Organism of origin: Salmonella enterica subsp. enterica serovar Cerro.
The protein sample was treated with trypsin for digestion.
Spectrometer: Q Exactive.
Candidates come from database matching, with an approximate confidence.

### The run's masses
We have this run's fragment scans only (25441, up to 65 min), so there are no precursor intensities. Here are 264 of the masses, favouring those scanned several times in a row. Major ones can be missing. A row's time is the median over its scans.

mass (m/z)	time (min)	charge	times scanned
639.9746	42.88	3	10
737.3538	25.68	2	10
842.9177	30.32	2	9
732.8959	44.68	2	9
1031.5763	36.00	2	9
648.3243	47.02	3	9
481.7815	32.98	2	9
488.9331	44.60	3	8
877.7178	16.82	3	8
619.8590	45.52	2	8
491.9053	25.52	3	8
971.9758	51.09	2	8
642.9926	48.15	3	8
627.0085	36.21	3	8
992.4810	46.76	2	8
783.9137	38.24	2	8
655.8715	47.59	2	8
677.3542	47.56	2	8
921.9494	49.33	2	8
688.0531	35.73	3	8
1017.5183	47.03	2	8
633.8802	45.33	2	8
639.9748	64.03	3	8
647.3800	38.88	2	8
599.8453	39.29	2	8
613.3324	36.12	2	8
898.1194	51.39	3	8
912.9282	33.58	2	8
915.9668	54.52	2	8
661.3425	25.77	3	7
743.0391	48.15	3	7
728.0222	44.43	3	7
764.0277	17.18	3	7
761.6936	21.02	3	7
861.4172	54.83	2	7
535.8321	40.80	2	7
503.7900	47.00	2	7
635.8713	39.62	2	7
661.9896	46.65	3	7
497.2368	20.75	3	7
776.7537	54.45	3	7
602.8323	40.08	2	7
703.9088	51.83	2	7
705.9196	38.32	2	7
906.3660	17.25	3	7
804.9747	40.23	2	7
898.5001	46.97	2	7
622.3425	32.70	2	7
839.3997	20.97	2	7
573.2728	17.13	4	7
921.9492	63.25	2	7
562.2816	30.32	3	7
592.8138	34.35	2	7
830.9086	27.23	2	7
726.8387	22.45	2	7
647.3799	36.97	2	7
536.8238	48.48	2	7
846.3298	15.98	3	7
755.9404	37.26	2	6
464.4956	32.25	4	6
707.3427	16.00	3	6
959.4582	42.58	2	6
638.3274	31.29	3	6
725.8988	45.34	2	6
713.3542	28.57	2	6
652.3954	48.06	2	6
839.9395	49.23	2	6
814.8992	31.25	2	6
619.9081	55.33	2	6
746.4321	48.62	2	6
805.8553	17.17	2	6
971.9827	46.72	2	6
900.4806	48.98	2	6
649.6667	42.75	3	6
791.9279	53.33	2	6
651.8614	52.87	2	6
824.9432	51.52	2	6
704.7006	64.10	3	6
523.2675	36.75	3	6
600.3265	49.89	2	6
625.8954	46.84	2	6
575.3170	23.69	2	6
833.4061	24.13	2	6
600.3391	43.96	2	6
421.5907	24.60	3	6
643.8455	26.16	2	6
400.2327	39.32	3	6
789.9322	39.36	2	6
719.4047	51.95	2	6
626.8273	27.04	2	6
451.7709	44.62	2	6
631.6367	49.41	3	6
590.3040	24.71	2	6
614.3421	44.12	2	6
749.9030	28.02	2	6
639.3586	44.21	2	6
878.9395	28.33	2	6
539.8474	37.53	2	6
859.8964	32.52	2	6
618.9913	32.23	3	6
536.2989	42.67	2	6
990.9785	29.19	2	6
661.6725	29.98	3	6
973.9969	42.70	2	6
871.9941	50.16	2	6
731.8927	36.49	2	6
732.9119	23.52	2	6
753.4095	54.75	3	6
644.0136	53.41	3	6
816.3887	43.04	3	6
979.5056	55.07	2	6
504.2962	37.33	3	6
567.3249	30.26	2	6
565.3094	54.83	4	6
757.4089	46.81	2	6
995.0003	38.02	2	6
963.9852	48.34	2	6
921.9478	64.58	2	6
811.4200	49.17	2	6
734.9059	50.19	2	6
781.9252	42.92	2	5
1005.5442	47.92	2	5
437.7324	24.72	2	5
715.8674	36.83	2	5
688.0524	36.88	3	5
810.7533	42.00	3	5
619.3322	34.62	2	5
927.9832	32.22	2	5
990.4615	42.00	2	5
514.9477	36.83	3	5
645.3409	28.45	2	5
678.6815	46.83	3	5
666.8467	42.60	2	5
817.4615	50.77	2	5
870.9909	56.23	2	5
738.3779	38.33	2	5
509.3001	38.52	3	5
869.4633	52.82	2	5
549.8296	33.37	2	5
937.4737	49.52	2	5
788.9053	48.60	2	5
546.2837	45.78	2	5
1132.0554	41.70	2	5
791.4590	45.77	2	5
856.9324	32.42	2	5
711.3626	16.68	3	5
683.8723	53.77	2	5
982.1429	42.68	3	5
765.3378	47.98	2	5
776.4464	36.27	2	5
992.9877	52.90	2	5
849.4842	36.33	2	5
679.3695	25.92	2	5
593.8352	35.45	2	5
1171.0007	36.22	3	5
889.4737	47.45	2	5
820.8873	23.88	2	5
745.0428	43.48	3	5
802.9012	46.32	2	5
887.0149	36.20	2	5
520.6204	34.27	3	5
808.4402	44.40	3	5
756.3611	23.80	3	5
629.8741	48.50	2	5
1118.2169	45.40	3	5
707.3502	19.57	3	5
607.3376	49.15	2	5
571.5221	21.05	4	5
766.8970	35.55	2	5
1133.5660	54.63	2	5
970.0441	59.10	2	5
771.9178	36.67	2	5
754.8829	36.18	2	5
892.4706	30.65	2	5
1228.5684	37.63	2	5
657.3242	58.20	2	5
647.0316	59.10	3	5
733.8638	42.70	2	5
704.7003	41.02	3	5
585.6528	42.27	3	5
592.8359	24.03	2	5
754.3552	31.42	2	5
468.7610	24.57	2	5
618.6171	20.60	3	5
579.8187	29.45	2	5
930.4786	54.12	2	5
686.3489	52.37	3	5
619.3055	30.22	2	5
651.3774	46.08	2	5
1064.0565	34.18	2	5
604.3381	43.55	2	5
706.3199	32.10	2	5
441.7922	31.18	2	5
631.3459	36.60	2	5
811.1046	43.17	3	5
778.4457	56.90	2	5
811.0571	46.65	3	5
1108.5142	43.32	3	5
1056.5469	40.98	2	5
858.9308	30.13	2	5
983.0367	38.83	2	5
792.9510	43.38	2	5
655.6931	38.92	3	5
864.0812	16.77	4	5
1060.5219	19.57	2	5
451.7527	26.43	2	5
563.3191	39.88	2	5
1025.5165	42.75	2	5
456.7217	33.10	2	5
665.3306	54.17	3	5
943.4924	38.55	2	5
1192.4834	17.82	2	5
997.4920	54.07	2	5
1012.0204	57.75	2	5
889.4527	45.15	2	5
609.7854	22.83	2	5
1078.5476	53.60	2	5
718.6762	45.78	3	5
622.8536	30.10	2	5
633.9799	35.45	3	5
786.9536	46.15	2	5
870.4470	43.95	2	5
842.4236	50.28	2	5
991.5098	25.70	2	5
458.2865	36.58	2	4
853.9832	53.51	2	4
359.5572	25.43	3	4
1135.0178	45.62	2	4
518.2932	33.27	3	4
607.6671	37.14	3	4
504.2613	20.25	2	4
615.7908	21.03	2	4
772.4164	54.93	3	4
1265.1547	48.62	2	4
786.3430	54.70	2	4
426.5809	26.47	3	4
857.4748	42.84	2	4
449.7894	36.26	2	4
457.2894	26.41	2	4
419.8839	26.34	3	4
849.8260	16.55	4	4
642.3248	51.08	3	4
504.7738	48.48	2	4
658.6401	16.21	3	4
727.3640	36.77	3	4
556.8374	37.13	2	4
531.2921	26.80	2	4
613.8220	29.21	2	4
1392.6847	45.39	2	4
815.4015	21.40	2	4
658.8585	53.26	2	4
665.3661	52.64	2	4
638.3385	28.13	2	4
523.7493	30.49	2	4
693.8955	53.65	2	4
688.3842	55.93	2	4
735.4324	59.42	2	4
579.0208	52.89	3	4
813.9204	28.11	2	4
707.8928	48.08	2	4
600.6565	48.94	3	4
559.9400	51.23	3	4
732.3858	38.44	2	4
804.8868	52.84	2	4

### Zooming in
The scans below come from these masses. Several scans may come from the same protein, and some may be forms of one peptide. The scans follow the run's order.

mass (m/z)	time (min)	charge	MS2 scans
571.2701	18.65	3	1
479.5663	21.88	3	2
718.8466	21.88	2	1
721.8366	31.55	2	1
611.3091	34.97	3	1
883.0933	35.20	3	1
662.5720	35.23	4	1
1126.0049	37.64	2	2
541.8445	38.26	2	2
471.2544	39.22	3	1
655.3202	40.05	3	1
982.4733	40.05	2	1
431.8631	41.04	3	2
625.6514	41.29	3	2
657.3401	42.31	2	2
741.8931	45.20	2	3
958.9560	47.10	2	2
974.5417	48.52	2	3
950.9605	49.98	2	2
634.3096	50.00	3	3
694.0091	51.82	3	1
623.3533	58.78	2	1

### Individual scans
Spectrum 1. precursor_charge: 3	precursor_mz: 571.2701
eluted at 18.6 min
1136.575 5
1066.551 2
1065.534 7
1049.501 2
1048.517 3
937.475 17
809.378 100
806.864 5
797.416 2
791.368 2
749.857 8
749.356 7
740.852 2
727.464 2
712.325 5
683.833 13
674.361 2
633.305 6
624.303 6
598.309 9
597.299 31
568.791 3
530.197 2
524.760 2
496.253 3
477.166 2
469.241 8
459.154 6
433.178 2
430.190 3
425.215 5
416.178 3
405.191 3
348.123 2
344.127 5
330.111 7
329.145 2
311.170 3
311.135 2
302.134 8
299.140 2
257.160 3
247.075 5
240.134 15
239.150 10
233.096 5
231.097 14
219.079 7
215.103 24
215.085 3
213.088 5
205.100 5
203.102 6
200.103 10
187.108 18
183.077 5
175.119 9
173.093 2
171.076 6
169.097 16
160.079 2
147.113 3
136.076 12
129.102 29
Assignments:
ion	m/z
y1 +R	175.119
y3 +SY	425.215
y4 +A	496.253
y5 +T	597.299
y6 +D	712.325
y7 +P	809.378
y7++	405.191
y8 +K	937.475
y8++	469.241
y9 +Q	1065.534
y10 +A	1136.575
y10++	568.791
y11++ +E	633.305
y12++ +T	683.833
y13++ +M	749.356
y14++ +D	806.864
b2 +VD	215.103
y7-H2O	791.368
y9-NH3	1048.517
y9-NH3++	524.760
y11-H2O++	624.303
y13-NH3++	740.852
a2	187.108
int. TA	173.093
int. AQ	200.103
int. TE-CO	203.102
int. MT-CO	205.100
int. PD	213.088
int. MT-H2O	215.085
int. DM-CO	219.079
int. TE	231.097
int. MT	233.096
int. DM	247.075
int. QK	257.160
int. TEA	302.134
int. EAQ-H2O	311.135
int. EAQ	329.145
int. DMT-H2O	330.111
int. DMT	348.123
int. TEAQ	430.190
int. MTEA	433.178
int. DMTE	477.166
imm. Y	136.076
y13++ isotope	749.857
Match: VDMTEAQKPDTASYR 99%
Protein: Phosphatidylserine decarboxylase proenzyme (psd, Q8ZKB1)

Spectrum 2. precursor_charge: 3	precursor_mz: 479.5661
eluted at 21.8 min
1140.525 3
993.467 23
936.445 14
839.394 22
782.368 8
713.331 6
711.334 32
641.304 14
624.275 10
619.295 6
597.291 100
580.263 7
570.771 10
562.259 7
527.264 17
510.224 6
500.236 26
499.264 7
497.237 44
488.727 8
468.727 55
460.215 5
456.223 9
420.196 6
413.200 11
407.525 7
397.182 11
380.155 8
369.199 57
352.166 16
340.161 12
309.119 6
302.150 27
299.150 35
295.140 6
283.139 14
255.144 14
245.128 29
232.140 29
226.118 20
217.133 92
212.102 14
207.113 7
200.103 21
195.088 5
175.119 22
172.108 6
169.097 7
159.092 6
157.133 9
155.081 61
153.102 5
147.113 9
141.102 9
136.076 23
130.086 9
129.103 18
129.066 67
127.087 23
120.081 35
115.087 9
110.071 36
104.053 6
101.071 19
Assignments:
ion	m/z
y1 +R	175.119
y2 +G	232.140
y3 +H	369.199
y4 +M	500.236
y5 +P	597.291
y5++	299.150
y6 +N	711.334
y7 +A	782.368
y8 +G	839.394
y8++	420.196
y9 +P	936.445
y9++	468.727
y10 +G	993.467
y10++	497.237
y11 +F	1140.525
y11++	570.771
y12++ +P	619.295
y12+++	413.200
b2 +AG	129.066
b3 +A	200.103
y5-NH3	580.263
y9-NH3++	460.215
y10-NH3++	488.727
y11-NH3++	562.259
a2	101.071
a3	172.108
int. GP-CO	127.087
int. AP-CO	141.102
int. GP	155.081
int. AP	169.097
int. HG	195.088
int. NP	212.102
int. PF-CO	217.133
int. GAP	226.118
int. PF	245.128
int. ANP	283.139
int. PFG	302.150
int. PGAN	340.161
int. PFGPG	456.223
int. PFGPGA	527.264
imm. M	104.053
imm. H	110.071
imm. F	120.081
Match: AGAPFGPGANPMHGR 99%
Protein: Formate acetyltransferase (pflB, Q7CQU1)

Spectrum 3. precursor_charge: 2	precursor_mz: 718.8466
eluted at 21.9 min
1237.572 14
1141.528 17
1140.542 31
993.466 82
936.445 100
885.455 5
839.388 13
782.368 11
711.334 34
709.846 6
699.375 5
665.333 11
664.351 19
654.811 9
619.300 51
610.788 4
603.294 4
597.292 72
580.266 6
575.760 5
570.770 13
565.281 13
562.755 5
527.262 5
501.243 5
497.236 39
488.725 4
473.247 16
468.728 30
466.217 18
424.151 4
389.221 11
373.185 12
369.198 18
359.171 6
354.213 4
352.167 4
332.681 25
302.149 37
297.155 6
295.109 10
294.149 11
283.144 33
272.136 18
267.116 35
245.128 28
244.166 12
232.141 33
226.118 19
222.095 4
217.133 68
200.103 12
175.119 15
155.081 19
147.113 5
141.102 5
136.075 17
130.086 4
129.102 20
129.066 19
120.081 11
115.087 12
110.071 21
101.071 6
Same neutral mass as scan 2, at another charge and at about the same time. Shared peaks include scan 2's y8, y9, y9++, y10, y10++, y11, y11++ and y12++.
Assignments:
ion	m/z
y1 +R	175.119
y2 +G	232.141
y3 +H	369.198
y5 +PM	597.292
y6 +N	711.334
y7 +A	782.368
y8 +G	839.388
y9 +P	936.445
y9++	468.728
y10 +G	993.466
y10++	497.236
y11 +F	1140.542
y11++	570.770
y12 +P	1237.572
y12++	619.300
y13++ +A	654.811
b2 +AG	129.066
b3 +A	200.103
b4 +P	297.155
b6 +FG	501.243
y3-NH3	352.167
y5-NH3	580.266
y10-NH3++	488.725
y12-NH3++	610.788
a2	101.071
a6	473.247
precursor-H2O++	709.846
int. GP	155.081
int. PF-CO	217.133
int. GAP	226.118
int. PF	245.128
int. PFG	302.149
int. FGPG	359.171
int. GAPF	373.185
int. PFGPGA	527.262
imm. H	110.071
imm. F	120.081
Match: AGAPFGPGANPMHGR 99%
Protein: Formate acetyltransferase (pflB, Q7CQU1)

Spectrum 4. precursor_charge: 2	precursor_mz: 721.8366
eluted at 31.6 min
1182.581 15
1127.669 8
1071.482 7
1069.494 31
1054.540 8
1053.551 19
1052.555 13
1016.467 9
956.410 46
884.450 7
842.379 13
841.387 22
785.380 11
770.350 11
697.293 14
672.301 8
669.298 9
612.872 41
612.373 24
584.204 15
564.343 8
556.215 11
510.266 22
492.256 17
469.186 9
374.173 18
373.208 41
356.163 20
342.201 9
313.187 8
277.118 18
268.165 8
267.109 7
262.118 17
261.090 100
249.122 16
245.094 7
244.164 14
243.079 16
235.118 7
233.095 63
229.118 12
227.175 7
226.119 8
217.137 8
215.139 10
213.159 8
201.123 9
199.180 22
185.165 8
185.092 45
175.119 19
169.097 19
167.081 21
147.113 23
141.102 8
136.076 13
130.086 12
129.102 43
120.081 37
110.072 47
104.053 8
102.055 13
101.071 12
Assignments:
ion	m/z
y1 +K	147.113
y3 +PE	373.208
y4 +H	510.266
y6 +ME	770.350
y7 +A	841.387
y8 +D	956.410
y9 +L	1069.494
y10 +L	1182.581
b2 +EM	261.090
b3 +L	374.173
y1-H2O	129.102
y1-NH3	130.086
y4-H2O	492.256
b2-H2O	243.079
b3-H2O	356.163
a1	102.055
a2	233.095
int. LL-CO	199.180
int. LD-CO	201.123
int. LL	227.175
int. LD	229.118
int. HP	235.118
int. EH	267.109
int. LLD	342.201
int. AMEH	469.186
imm. M	104.053
imm. H	110.072
Match: EMLLDAMEHPEK 99%
Protein: Formate acetyltransferase (pflB, Q7CQU1)

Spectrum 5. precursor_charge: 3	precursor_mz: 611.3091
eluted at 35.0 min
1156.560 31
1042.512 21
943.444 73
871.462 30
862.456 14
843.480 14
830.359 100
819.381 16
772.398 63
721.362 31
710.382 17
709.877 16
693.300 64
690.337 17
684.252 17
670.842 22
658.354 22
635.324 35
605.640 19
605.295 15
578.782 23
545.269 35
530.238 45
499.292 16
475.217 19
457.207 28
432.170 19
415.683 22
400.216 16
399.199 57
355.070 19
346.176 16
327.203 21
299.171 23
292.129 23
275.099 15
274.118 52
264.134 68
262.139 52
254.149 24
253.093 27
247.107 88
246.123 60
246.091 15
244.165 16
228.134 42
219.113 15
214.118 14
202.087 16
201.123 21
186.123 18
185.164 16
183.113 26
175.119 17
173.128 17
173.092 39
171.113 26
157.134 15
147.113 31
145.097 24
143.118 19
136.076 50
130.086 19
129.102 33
Assignments:
ion	m/z
y1 +K	147.113
y2 +D	262.139
y3 +H	399.199
y4 +M	530.238
y5 +Y	693.300
y6 +H	830.359
y6++	415.683
y7 +I	943.444
y8 +V	1042.512
y9 +N	1156.560
y9++	578.782
y10++ +L	635.324
y11++ +A	670.842
y12++ +T	721.362
b2 +QY	292.129
y1-H2O	129.102
y1-NH3	130.086
b2-H2O	274.118
b2-NH3	275.099
b4-NH3	475.217
b5-H2O	545.269
b6-H2O	658.354
b7-H2O	772.398
b8-H2O	871.462
a2	264.134
precursor-NH3+++	605.640
int. TA-CO	145.097
int. TA	173.092
int. VT-CO	173.128
int. VT-H2O	183.113
int. NV-CO	186.123
int. VT	201.123
int. NV	214.118
int. LN	228.134
int. HD	253.093
int. ALN	299.171
int. LNV	327.203
int. TALN	400.216
int. HYM	432.170
imm. Y	136.076
Match: QYVTALNVIHYMHDK 99%
Protein: Formate acetyltransferase (pflB, Q7CQU1)

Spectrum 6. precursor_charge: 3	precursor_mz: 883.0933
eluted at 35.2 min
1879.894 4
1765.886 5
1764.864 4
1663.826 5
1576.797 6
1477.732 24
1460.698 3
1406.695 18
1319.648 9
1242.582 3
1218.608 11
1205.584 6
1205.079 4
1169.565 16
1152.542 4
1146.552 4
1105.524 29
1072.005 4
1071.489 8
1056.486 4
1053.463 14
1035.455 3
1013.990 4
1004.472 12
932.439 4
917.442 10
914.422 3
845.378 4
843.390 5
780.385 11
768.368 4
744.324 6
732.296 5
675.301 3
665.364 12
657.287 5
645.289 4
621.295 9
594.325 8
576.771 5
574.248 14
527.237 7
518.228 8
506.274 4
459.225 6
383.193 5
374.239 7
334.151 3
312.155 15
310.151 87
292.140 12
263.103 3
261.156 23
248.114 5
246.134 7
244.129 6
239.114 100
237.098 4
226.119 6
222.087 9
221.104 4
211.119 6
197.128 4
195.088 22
Assignments:
ion	m/z
y2 +NK	261.156
y3 +I	374.239
y5 +GY	594.325
y6 +A	665.364
y7 +D	780.385
y8 +H	917.442
y8++	459.225
y9 +S	1004.472
y10 +T	1105.524
y11 +I	1218.608
y12 +T	1319.648
y13 +S	1406.695
y14 +A	1477.732
y15 +V	1576.797
y16 +S	1663.826
y17 +T	1764.864
y18 +D	1879.894
y19++ +F	1013.990
y22++ +PVD	1169.565
y23++ +A	1205.079
b2 +TH	239.114
b3 +A	310.151
b5 +PV	506.274
b6 +D	621.295
b7 +F	768.368
b10 +DTS	1071.489
y2-NH3	244.129
y14-NH3	1460.698
b2-H2O	221.104
b3-H2O	292.140
b10-H2O	1053.463
b10-H2O++	527.237
b11-H2O	1152.542
b11-H2O++	576.771
b24-NH3++	1242.582
a2	211.119
int. PV	197.128
int. DF	263.103
int. PVD	312.155
int. APVD	383.193
int. PVDFD	574.248
int. PVDFDT	675.301
y23++ isotope	1205.584
Match: THAPVDFDTSVASTITSHDAGYINK 99%
Protein: Formate acetyltransferase (pflB, Q7CQU1)

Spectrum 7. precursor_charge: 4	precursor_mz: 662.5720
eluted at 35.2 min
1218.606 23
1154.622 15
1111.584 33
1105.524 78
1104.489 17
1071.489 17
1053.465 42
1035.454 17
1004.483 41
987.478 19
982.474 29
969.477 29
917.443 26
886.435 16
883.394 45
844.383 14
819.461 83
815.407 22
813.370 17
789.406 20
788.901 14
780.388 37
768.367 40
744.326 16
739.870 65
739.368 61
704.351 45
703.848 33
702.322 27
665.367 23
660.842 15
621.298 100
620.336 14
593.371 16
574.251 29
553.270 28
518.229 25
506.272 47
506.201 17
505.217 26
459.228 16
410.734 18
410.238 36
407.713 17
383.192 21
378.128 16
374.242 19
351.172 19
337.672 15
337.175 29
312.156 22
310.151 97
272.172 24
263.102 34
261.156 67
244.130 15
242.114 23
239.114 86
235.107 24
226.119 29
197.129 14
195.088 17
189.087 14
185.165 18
Same neutral mass as scan 6, at another charge and at about the same time. Shared peaks include that scan's y3, y6, y7, y8, y8++, y9, y10 and y11.
Assignments:
ion	m/z
y2 +NK	261.156
y3 +I	374.242
y6 +AGY	665.367
y7 +D	780.388
y8 +H	917.443
y8++	459.228
y9 +S	1004.483
y10 +T	1105.524
y10++	553.270
y11 +I	1218.606
y13++ +ST	703.848
y14++ +A	739.368
y15++ +V	788.901
b2 +TH	239.114
b3 +A	310.151
b5 +PV	506.272
b6 +D	621.298
b7 +F	768.367
b8 +D	883.394
y2-NH3	244.130
b10-H2O	1053.465
int. TS	189.087
int. PV	197.129
int. DF-CO	235.107
int. DF	263.102
int. PVD	312.156
int. DFD	378.128
int. APVD	383.192
int. PVDFD	574.251
y13++ isotope	704.351
y14++ isotope	739.870
y15++ isotope	789.406
Match: THAPVDFDTSVASTITSHDAGYINK 99%
Protein: Formate acetyltransferase (pflB, Q7CQU1)

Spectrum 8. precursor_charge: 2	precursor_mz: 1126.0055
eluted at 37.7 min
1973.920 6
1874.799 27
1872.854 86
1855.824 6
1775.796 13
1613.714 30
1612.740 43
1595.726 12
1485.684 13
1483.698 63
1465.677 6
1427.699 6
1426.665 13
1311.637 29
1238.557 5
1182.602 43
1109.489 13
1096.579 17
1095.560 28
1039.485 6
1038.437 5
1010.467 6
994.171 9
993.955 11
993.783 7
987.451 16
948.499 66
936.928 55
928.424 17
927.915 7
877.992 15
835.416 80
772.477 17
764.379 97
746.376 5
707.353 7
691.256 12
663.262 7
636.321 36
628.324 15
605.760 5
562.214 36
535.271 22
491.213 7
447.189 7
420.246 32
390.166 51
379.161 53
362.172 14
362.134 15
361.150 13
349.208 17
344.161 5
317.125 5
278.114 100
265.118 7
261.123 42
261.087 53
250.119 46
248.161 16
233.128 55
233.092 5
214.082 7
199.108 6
Assignments:
ion	m/z
y2 +TK	248.161
y3 +T	349.208
y4 +A	420.246
y5 +D	535.271
y6 +T	636.321
y7 +A	707.353
y8 +G	764.379
y9 +A	835.416
y10 +L	948.499
y11 +F	1095.560
y12 +S	1182.602
y13 +E	1311.637
y14 +D	1426.665
y15 +G	1483.698
y16 +E	1612.740
y17 +Y	1775.796
y18 +P	1872.854
y18++	936.928
y19 +T	1973.920
y19++	987.451
b2 +NY	278.114
b3 +T	379.161
y8-H2O	746.376
y15-H2O	1465.677
y16-NH3	1595.726
y18-NH3	1855.824
y18-H2O++	927.915
y18-NH3++	928.424
b2-NH3	261.087
b3-H2O	361.150
b3-NH3	362.134
a2	250.119
int. TP	199.108
int. PY-CO	233.128
int. PY	261.123
int. YT	265.118
int. YTP-H2O	344.161
int. YTP	362.172
int. PYE	390.166
int. PYEG	447.189
int. TPYE	491.213
int. PYEGD	562.214
int. PYEGDE	691.256
Match: NYTPYEGDESFLAGATDATTK 99%
Protein: Formate acetyltransferase (pflB, Q7CQU1)

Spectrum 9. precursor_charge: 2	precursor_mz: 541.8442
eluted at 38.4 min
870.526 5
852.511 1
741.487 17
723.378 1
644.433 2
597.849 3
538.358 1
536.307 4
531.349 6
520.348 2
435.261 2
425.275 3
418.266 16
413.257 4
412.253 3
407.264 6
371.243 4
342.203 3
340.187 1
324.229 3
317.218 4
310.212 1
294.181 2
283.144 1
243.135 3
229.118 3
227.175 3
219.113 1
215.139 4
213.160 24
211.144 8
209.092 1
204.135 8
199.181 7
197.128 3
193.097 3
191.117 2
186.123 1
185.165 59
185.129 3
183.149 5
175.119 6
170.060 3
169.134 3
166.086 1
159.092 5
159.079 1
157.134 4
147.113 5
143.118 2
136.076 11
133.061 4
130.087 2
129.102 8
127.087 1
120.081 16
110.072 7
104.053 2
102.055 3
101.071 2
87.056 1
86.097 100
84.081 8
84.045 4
Assignments: none
Match: none found

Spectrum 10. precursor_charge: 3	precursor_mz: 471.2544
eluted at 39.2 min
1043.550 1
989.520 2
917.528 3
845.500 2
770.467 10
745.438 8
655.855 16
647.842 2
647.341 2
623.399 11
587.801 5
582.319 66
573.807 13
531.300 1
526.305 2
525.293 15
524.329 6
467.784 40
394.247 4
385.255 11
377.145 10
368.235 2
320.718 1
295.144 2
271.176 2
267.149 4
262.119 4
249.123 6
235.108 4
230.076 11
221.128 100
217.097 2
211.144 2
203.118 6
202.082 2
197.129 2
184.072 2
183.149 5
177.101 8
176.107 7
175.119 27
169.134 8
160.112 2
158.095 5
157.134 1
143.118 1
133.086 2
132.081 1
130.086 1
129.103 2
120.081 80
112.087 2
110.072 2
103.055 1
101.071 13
Assignments:
ion	m/z
y1 +R	175.119
y3 +PL	385.255
y5++ +VR	320.718
y6++ +F	394.247
y7++ +F	467.784
y8++ +D	525.293
y9++ +N	582.319
y10++ +F	655.855
b2 +TF	249.123
y1-NH3	158.095
y2-NH3	271.176
y4-NH3	524.329
y5-NH3	623.399
y6-NH3	770.467
y7-NH3	917.528
y9-NH3++	573.807
y10-NH3++	647.341
a2	221.128
int. PL-CO	183.149
int. ND-CO	202.082
int. PL	211.144
int. ND	230.076
int. FN	262.119
int. FF-CO	267.149
int. FF	295.144
int. FND	377.145
imm. R-NH3	112.087
imm. F	120.081
y10-NH3++ isotope	647.842
Match: TFNDFFVRPLR 99%
Protein: Phosphatidylserine decarboxylase proenzyme (psd, Q8ZKB1)

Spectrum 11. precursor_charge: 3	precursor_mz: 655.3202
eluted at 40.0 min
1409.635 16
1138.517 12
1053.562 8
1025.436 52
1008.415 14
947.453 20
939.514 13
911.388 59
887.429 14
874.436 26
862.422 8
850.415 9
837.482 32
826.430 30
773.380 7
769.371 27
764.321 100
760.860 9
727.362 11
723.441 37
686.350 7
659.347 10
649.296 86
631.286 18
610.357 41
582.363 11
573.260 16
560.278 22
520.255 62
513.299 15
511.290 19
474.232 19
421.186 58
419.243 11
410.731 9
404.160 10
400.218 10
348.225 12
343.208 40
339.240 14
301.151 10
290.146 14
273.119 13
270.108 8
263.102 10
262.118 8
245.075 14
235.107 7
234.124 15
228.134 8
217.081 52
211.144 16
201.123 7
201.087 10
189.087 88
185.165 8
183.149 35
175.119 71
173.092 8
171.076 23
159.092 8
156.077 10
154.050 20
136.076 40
Assignments:
ion	m/z
y1 +R	175.119
y2 +D	290.146
y3 +M	421.186
y4 +V	520.255
y5 +E	649.296
y6 +D	764.321
y7 +F	911.388
y8 +N	1025.436
y9 +L	1138.517
y12 +GDV	1409.635
y13++ +K	769.371
y15++ +PI	874.436
b2 +SE	217.081
b7	727.362
b8 +V	826.430
b9 +L	939.514
b10 +N	1053.562
y2-NH3	273.119
y3-NH3	404.160
y5-H2O	631.286
y8-NH3	1008.415
y13-NH3++	760.860
a2	189.087
int. PI-CO	183.149
int. PI	211.144
int. LN	228.134
int. NF-CO	234.124
int. FD-CO	235.107
int. DE	245.075
int. NF	262.118
int. FD	263.102
int. KGD	301.151
int. KGDV	400.218
int. PIKGD	511.290
int. PIKGDV	610.357
Match: SEPIKGDVLNFDEVMDR 99%
Protein: Formate acetyltransferase (pflB, Q7CQU1)
Likely interfering peptide: KIPPEVLTSLNSIDDPAR [z=3] - b3 339.240, y3 343.208, y5 573.260, y6 686.350, y7 773.380

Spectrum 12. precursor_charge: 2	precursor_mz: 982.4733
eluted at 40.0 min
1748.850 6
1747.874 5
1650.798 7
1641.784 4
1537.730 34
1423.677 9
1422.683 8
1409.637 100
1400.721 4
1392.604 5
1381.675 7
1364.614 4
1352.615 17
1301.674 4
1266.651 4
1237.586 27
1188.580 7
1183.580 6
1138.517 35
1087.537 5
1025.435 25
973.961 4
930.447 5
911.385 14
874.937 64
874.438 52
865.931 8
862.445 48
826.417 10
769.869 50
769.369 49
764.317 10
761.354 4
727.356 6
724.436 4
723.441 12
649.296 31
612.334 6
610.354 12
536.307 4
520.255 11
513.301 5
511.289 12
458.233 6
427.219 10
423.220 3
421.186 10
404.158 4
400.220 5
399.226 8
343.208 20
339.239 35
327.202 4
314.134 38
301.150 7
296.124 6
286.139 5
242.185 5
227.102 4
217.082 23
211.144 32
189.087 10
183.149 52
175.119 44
The same neutral mass as scan 11, in a different charge state and at about the same time. The peaks in common include scan 11's y5, y6, y7, y8, y9, y12, y13++ and y15++.
Assignments:
ion	m/z
y1 +R	175.119
y3 +MD	421.186
y4 +V	520.255
y5 +E	649.296
y6 +D	764.317
y7 +F	911.385
y8 +N	1025.435
y9 +L	1138.517
y10 +V	1237.586
y11 +D	1352.615
y12 +G	1409.637
y13 +K	1537.730
y13++	769.369
y15 +PI	1747.874
y15++	874.438
b2 +SE	217.082
b3 +P	314.134
b4 +I	427.219
b6 +KG	612.334
b7 +D	727.356
y3-NH3	404.158
y12-NH3	1392.604
y15-NH3++	865.931
y16-NH3++	930.447
b3-H2O	296.124
a2	189.087
a3	286.139
a4	399.226
precursor-NH3++	973.961
int. PI-CO	183.149
int. PI	211.144
int. EP	227.102
int. KGD	301.150
int. VLN	327.202
int. KGDV	400.220
int. PIKGD	511.289
int. PIKGDV	610.354
y13++ isotope	769.869
y15++ isotope	874.937
Match: SEPIKGDVLNFDEVMDR 99%
Protein: Formate acetyltransferase (pflB, Q7CQU1)
Likely interfering peptide: KIPPEVLTSLNSIDDPAR [z=2] - b2 242.185, b3 339.239, y3 343.208, y4 458.233, y10 1087.537, y11 1188.580, y12 1301.674

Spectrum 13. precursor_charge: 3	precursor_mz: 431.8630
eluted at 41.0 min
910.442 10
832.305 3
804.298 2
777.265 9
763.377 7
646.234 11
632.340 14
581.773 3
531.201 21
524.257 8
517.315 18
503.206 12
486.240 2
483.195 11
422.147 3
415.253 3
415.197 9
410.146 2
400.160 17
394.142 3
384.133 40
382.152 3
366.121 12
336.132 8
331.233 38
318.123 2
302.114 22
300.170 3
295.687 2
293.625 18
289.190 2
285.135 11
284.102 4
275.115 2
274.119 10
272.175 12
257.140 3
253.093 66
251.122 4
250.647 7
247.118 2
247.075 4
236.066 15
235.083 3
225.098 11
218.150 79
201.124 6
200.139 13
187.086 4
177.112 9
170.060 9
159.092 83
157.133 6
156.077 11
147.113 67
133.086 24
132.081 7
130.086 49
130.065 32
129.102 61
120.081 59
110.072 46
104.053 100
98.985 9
Assignments:
ion	m/z
y1 +K	147.113
y2 +A	218.150
y3 +L	331.233
y4 +W	517.315
y5 +D	632.340
y6 +M	763.377
y7 +F	910.442
y8++ +H	524.257
y9++ +D	581.773
b2 +MD	247.075
b3 +H	384.133
b4 +F	531.201
b6 +MD	777.265
y1-H2O	129.102
y1-NH3	130.086
y2-H2O	200.139
y2-NH3	201.124
y4-NH3++	250.647
b3-H2O	366.121
a4	503.206
int. DH-CO	225.098
int. DH	253.093
int. HF-CO	257.140
int. WL-CO	272.175
int. DW-CO	274.119
int. HF	285.135
int. WL	300.170
int. DW	302.114
int. FMD	394.142
int. DHF	400.160
int. DWL	415.197
imm. M	104.053
imm. H	110.072
imm. F	120.081
imm. W	159.092
Match: MDHFMDWLAK 99%
Protein: Formate acetyltransferase (pflB, Q7CQU1)

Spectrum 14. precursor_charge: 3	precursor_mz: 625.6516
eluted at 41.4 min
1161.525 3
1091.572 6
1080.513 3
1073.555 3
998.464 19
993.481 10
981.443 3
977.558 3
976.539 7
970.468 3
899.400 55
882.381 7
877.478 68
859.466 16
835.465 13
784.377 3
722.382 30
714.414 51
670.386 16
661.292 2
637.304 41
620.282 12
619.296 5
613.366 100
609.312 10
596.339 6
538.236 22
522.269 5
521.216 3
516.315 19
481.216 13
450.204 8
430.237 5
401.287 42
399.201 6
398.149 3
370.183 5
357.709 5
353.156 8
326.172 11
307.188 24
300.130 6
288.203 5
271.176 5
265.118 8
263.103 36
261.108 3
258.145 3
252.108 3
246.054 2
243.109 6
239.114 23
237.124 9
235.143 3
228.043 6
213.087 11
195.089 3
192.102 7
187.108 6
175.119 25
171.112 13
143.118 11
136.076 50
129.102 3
Assignments:
ion	m/z
y1 +R	175.119
y2 +L	288.203
y3 +I	401.287
y4 +D	516.315
y5 +P	613.366
y5++	307.188
y6 +T	714.414
y6++	357.709
y7 +Y	877.478
y8 +V	976.539
y9 +D	1091.572
b2 +TH	239.114
b3 +N	353.156
b4 +Q	481.216
b5 +G	538.236
b6 +V	637.304
b7 +F	784.377
b8 +D	899.400
b8++	450.204
b9 +V	998.464
b10 +Y	1161.525
y2-NH3	271.176
y5-NH3	596.339
y7-H2O	859.466
y7-H2O++	430.237
y9-H2O	1073.555
b5-NH3	521.216
b5-NH3++	261.108
b6-H2O	619.296
b6-NH3	620.282
b8-NH3	882.381
b9-NH3	981.443
a6	609.312
a9	970.468
int. PD	213.087
int. YT-CO	237.124
int. NQ	243.109
int. HN	252.108
int. FD	263.103
int. YT	265.118
int. NQG	300.130
int. PDI	326.172
int. NQGV	399.201
imm. Y	136.076
Match: THNQGVFDVYTPDILR 99%
Protein: Formate acetyltransferase (pflB, Q7CQU1)

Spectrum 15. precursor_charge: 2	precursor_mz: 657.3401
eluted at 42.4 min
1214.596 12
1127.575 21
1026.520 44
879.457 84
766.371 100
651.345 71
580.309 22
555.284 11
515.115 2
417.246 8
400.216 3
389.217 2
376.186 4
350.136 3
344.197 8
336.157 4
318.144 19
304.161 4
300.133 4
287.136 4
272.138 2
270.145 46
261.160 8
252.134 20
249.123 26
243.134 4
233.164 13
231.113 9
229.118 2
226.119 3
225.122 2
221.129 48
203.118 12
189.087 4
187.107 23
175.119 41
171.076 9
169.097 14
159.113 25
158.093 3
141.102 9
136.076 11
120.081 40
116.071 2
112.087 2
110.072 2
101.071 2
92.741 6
Assignments:
ion	m/z
y1 +R	175.119
y2 +E	304.161
y3 +I	417.246
y4 +Y	580.309
y5 +A	651.345
y6 +D	766.371
y7 +L	879.457
y8 +F	1026.520
y9 +T	1127.575
y10 +S	1214.596
b2 +VS	187.107
y1-NH3	158.093
y2-NH3	287.136
y3-NH3	400.216
y9-H2O++	555.284
b2-H2O	169.097
b3-H2O	270.145
a2	159.113
int. ST-H2O	171.076
int. ST	189.087
int. TF-CO	221.129
int. IE-H2O	225.122
int. LD	229.118
int. TF-H2O	231.113
int. FL-CO	233.164
int. IE	243.134
int. TF	249.123
int. FL	261.160
int. STF-H2O	318.144
int. STF	336.157
int. DAY	350.136
int. FLD	376.186
imm. R-NH3	112.087
imm. F	120.081
imm. Y	136.076
Match: VSTFLDAYIER 99%
Protein: Formate acetyltransferase (pflB, Q7CQU1)

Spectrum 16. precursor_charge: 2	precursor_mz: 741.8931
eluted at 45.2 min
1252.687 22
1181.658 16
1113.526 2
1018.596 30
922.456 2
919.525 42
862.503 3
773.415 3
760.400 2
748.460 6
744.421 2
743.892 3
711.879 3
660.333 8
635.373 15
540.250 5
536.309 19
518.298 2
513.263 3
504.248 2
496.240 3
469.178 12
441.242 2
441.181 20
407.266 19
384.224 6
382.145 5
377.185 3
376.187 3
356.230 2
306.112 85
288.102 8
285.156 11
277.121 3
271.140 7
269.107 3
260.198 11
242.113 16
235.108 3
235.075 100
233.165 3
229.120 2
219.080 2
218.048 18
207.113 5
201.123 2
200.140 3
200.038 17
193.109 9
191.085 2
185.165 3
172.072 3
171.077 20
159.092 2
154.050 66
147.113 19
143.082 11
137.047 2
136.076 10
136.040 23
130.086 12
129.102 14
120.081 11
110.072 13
Assignments:
ion	m/z
y1 +K	147.113
y2 +I	260.198
y3 +F	407.266
y4 +E	536.309
y5 +V	635.373
y6 +L	748.460
b2 +ID	229.120
y1-H2O	129.102
y1-NH3	130.086
y4-H2O	518.298
a2	201.123
imm. F	120.081
imm. Y	136.076
Match: IDSYQQLVEFIK 90%
Protein: Uncharacterized protein (DUR27_11645, A0A494IUW9)

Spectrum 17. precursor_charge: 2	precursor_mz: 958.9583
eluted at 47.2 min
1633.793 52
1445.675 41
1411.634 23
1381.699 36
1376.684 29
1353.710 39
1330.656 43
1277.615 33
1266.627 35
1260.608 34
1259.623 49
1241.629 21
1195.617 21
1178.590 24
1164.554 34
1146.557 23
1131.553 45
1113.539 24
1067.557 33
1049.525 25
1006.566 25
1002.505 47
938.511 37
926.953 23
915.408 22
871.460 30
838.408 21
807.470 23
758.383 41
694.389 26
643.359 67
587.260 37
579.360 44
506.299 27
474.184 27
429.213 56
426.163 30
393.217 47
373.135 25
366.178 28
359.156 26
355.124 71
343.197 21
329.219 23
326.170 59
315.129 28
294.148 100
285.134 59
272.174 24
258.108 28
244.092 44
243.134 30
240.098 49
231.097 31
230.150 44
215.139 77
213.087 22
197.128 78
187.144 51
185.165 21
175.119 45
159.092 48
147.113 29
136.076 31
Assignments:
ion	m/z
y1 +K	147.113
y2 +M(ox)	294.148
y3 +V	393.217
y4 +L	506.299
y5 +H	643.359
y6 +D	758.383
y7 +I	871.460
y8 +M	1002.505
y9 +E	1131.553
y10 +Q	1259.623
y11 +A	1330.656
y12 +D	1445.675
b2 +IT	215.139
b5 +EQD	587.260
b8 +AQE	915.408
b12	1411.634
y2-CH4SO	230.150
y3-CH4SO	329.219
y5-CH4SO	579.360
y6-CH4SO	694.389
y7-CH4SO	807.470
y8-CH4SO	938.511
y9-CH4SO	1067.557
y9-H2O	1113.539
y10-CH4SO	1195.617
b2-H2O	197.128
b3-H2O	326.170
a2	187.144
precursor-CH4SO++	926.953
int. QDA	315.129
int. EQD-H2O	355.124
int. TEQ	359.156
int. IDH	366.178
int. EQD	373.135
int. TEQD	474.184
Match: ITEQDAQEMIDHLVM(ox)K 99%
Protein: Formate acetyltransferase (pflB, Q7CQU1)

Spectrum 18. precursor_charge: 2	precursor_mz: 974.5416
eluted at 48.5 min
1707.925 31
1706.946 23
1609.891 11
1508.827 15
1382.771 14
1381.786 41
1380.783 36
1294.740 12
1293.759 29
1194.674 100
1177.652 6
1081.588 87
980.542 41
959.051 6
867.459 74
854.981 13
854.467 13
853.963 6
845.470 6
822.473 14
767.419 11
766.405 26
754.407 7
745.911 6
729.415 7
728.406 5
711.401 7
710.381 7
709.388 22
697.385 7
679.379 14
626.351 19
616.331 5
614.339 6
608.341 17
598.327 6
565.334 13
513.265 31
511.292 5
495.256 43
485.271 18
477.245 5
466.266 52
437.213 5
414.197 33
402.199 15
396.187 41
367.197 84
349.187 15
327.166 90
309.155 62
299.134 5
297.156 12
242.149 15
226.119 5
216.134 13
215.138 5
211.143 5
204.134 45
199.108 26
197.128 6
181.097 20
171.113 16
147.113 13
Assignments:
ion	m/z
y1 +K	147.113
y2 +G	204.134
y3 +Y	367.197
y4 +V	466.266
y5 +V	565.334
y6 +N	679.379
y7 +S	766.405
y8 +T	867.459
y9 +I	980.542
y10 +T	1081.588
y11 +L	1194.674
y12 +V	1293.759
y13 +S	1380.783
y14 +Q	1508.827
y15 +T	1609.891
y16 +P	1706.946
y16++	853.963
b3 +GAI	242.149
b8	754.407
y3-H2O	349.187
y11-NH3	1177.652
y14-H2O++	745.911
int. PT-CO	171.113
int. PT-H2O	181.097
int. LT-H2O	197.128
int. PT	199.108
int. IP	211.143
int. LT	215.138
int. PTQ-H2O	309.155
int. PTQ	327.166
int. TSNV	402.199
int. PTQS	414.197
int. PTQSV	513.265
int. PTQSVL	626.351
y13 isotope	1381.786
Match: GAIPTQSVLTITSNVVYGK 99%
Protein: Formate acetyltransferase (pflB, Q7CQU1)

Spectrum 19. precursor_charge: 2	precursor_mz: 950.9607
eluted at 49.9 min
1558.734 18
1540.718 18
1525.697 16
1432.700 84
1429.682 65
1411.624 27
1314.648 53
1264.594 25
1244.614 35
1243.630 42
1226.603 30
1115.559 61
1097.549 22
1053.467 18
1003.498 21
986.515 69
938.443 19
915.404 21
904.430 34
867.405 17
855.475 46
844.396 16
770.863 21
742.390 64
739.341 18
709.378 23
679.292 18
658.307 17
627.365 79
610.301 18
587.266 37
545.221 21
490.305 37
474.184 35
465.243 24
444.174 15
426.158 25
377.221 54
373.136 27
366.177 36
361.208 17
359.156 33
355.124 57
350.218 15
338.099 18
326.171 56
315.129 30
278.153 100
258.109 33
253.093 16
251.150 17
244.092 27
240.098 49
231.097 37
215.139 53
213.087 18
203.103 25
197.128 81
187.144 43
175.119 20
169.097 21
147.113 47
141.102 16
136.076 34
Against scan 17, the neutral mass is about 16.00 Da lighter. Shared peaks include that scan's b2, b5, b8, b12 and y1. Shifted by that mass: that scan's y2 to 278.153, y3 to 377.221, y4 to 490.305, y5 to 627.365, y6 to 742.390.
Assignments:
ion	m/z
y1 +K	147.113
y2 +M	278.153
y3 +V	377.221
y4 +L	490.305
y5 +H	627.365
y6 +D	742.390
y7 +I	855.475
y8 +M	986.515
y9 +E	1115.559
y11 +AQ	1314.648
y12 +D	1429.682
b2 +IT	215.139
b5 +EQD	587.266
b6 +A	658.307
b8 +QE	915.404
b12	1411.624
y9-H2O	1097.549
y13-NH3	1540.718
y13-NH3++	770.863
b2-H2O	197.128
b3-H2O	326.171
a2	187.144
int. TE-CO	203.103
int. TE-H2O	213.087
int. TE	231.097
int. EQ-H2O	240.098
int. QD	244.092
int. HL	251.150
int. DH	253.093
int. EQ	258.109
int. QDA	315.129
int. HLV	350.218
int. EQD-H2O	355.124
int. TEQ	359.156
int. IDH	366.177
int. EQD	373.136
int. EQDA	444.174
int. DHLV	465.243
int. TEQD	474.184
Match: ITEQDAQEMIDHLVMK 99%
Protein: Formate acetyltransferase (pflB, Q7CQU1)

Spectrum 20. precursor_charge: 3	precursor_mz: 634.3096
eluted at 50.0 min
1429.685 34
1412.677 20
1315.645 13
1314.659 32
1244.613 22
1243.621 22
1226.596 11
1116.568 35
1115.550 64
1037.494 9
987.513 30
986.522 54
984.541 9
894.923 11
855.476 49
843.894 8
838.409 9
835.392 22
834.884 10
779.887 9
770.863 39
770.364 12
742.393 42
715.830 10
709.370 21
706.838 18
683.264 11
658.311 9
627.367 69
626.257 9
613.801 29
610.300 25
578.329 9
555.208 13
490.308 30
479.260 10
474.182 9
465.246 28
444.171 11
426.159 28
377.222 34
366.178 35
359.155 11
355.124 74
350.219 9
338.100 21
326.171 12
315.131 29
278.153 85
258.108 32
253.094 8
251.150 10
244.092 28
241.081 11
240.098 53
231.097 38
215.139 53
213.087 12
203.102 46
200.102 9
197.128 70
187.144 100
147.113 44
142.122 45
The same neutral mass as scan 19, in a different charge state and at about the same time. The peaks in common include that scan's y4, y5, y6, y7, y8, y9, y11 and y12.
Assignments:
ion	m/z
y1 +K	147.113
y2 +M	278.153
y3 +V	377.222
y4 +L	490.308
y5 +H	627.367
y6 +D	742.393
y7 +I	855.476
y8 +M	986.522
y9 +E	1115.550
y10 +Q	1243.621
y11 +A	1314.659
y12 +D	1429.685
y14++ +EQ	843.894
b2 +IT	215.139
b6	658.311
y10-NH3	1226.596
y10-NH3++	613.801
y12-NH3++	706.838
y13-H2O++	770.364
y13-NH3++	770.863
y14-H2O++	834.884
y14-NH3++	835.392
b2-H2O	197.128
b3-H2O	326.171
a2	187.144
int. AQ	200.102
int. TE-CO	203.102
int. TE-H2O	213.087
int. TE	231.097
int. EQ-H2O	240.098
int. QD	244.092
int. HL	251.150
int. DH	253.094
int. EQ	258.108
int. QDA	315.131
int. HLV	350.219
int. TEQ	359.155
int. IDH	366.178
int. EQDA	444.171
int. DHLV	465.246
int. TEQD	474.182
int. IDHL	479.260
Match: ITEQDAQEMIDHLVMK 99%
Protein: Formate acetyltransferase (pflB, Q7CQU1)

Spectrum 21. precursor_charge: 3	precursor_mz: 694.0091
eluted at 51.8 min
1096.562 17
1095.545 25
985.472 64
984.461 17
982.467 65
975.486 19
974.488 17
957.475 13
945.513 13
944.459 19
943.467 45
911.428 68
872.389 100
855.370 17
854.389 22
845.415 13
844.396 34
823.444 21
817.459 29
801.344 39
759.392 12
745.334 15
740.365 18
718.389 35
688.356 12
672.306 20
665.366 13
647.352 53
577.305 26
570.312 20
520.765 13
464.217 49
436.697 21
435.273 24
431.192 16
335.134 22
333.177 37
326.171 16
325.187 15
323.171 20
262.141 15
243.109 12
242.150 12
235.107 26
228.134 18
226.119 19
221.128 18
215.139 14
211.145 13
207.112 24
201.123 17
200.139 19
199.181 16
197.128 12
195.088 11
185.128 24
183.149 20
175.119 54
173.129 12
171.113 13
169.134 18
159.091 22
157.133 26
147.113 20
Assignments:
ion	m/z
y1 +K	147.113
y2 +D	262.141
y3 +A	333.177
y4 +M	464.217
y5 +L	577.305
y6 +Y	740.365
y8 +GN	911.428
y9 +A	982.467
y10 +L	1095.545
y17++	943.467
b2 +GH	195.088
b6	672.306
b7 +E	801.344
b8 +A	872.389
b8++	436.697
b9 +L	985.472
b8-H2O	854.389
b8-NH3	855.370
a8	844.396
a9	957.475
int. AL-CO	157.133
int. SL-CO	173.129
int. AL	185.128
int. SL	201.123
int. LAG	242.150
int. AGN	243.109
int. GNY	335.134
int. LMAD	431.192
Match: GHNYSLEALLAGNYLMADK 99%
Protein: Phosphatidylserine decarboxylase proenzyme (psd, Q8ZKB1)

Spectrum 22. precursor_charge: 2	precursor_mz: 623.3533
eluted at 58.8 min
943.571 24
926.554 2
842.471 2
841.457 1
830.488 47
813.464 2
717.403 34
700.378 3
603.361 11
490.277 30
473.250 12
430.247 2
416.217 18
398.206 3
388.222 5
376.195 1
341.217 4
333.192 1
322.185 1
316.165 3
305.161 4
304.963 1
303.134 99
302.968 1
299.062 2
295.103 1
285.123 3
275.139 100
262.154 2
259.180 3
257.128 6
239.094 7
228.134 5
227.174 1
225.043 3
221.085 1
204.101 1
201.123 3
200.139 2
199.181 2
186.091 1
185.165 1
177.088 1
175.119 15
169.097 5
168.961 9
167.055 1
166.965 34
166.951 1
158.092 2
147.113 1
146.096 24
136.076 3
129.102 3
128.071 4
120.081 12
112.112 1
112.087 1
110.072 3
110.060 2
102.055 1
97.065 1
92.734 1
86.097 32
Assignments: none
Match: none found

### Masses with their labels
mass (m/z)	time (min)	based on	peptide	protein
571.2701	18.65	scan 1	VDMTEAQKPDTASYR	psd
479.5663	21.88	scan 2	AGAPFGPGANPMHGR	pflB
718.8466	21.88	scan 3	AGAPFGPGANPMHGR	pflB
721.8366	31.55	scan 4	EMLLDAMEHPEK	pflB
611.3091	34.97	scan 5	QYVTALNVIHYMHDK	pflB
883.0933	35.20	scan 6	THAPVDFDTSVASTITSHDAGYINK	pflB
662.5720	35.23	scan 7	THAPVDFDTSVASTITSHDAGYINK	pflB
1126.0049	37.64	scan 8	NYTPYEGDESFLAGATDATTK	pflB
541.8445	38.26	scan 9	unassigned	-
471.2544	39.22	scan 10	TFNDFFVRPLR	psd
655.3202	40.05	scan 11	SEPIKGDVLNFDEVMDR	pflB
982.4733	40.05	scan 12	SEPIKGDVLNFDEVMDR	pflB
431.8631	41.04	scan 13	MDHFMDWLAK	pflB
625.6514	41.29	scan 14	THNQGVFDVYTPDILR	pflB
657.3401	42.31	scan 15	VSTFLDAYIER	pflB
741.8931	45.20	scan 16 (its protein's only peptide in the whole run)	IDSYQQLVEFIK	Uncharacterized protein (A0A494IUW9) (rests on one peptide)
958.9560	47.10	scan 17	ITEQDAQEMIDHLVM(ox)K	pflB
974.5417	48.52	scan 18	GAIPTQSVLTITSNVVYGK	pflB
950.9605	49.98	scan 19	ITEQDAQEMIDHLVMK	pflB
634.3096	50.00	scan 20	ITEQDAQEMIDHLVMK	pflB
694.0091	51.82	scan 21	GHNYSLEALLAGNYLMADK	psd
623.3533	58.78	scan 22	unassigned	-

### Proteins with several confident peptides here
- Scans 1, 10 and 21: 3 peptides of Phosphatidylserine decarboxylase proenzyme (psd, Q8ZKB1). These scans cover residues 47-72 and 109-127 of its 322 residues.
- Scans 2, 3, 4, 5, 6, 7, 8, 11, 12, 13, 14, 15, 17, 18, 19 and 20: 11 peptides of Formate acetyltransferase (pflB, Q7CQU1). These scans cover residues 33-53, 68-92, 144-159, 280-290, 297-312, 463-504, 597-615, 626-640 and 714-725 of its 760 residues.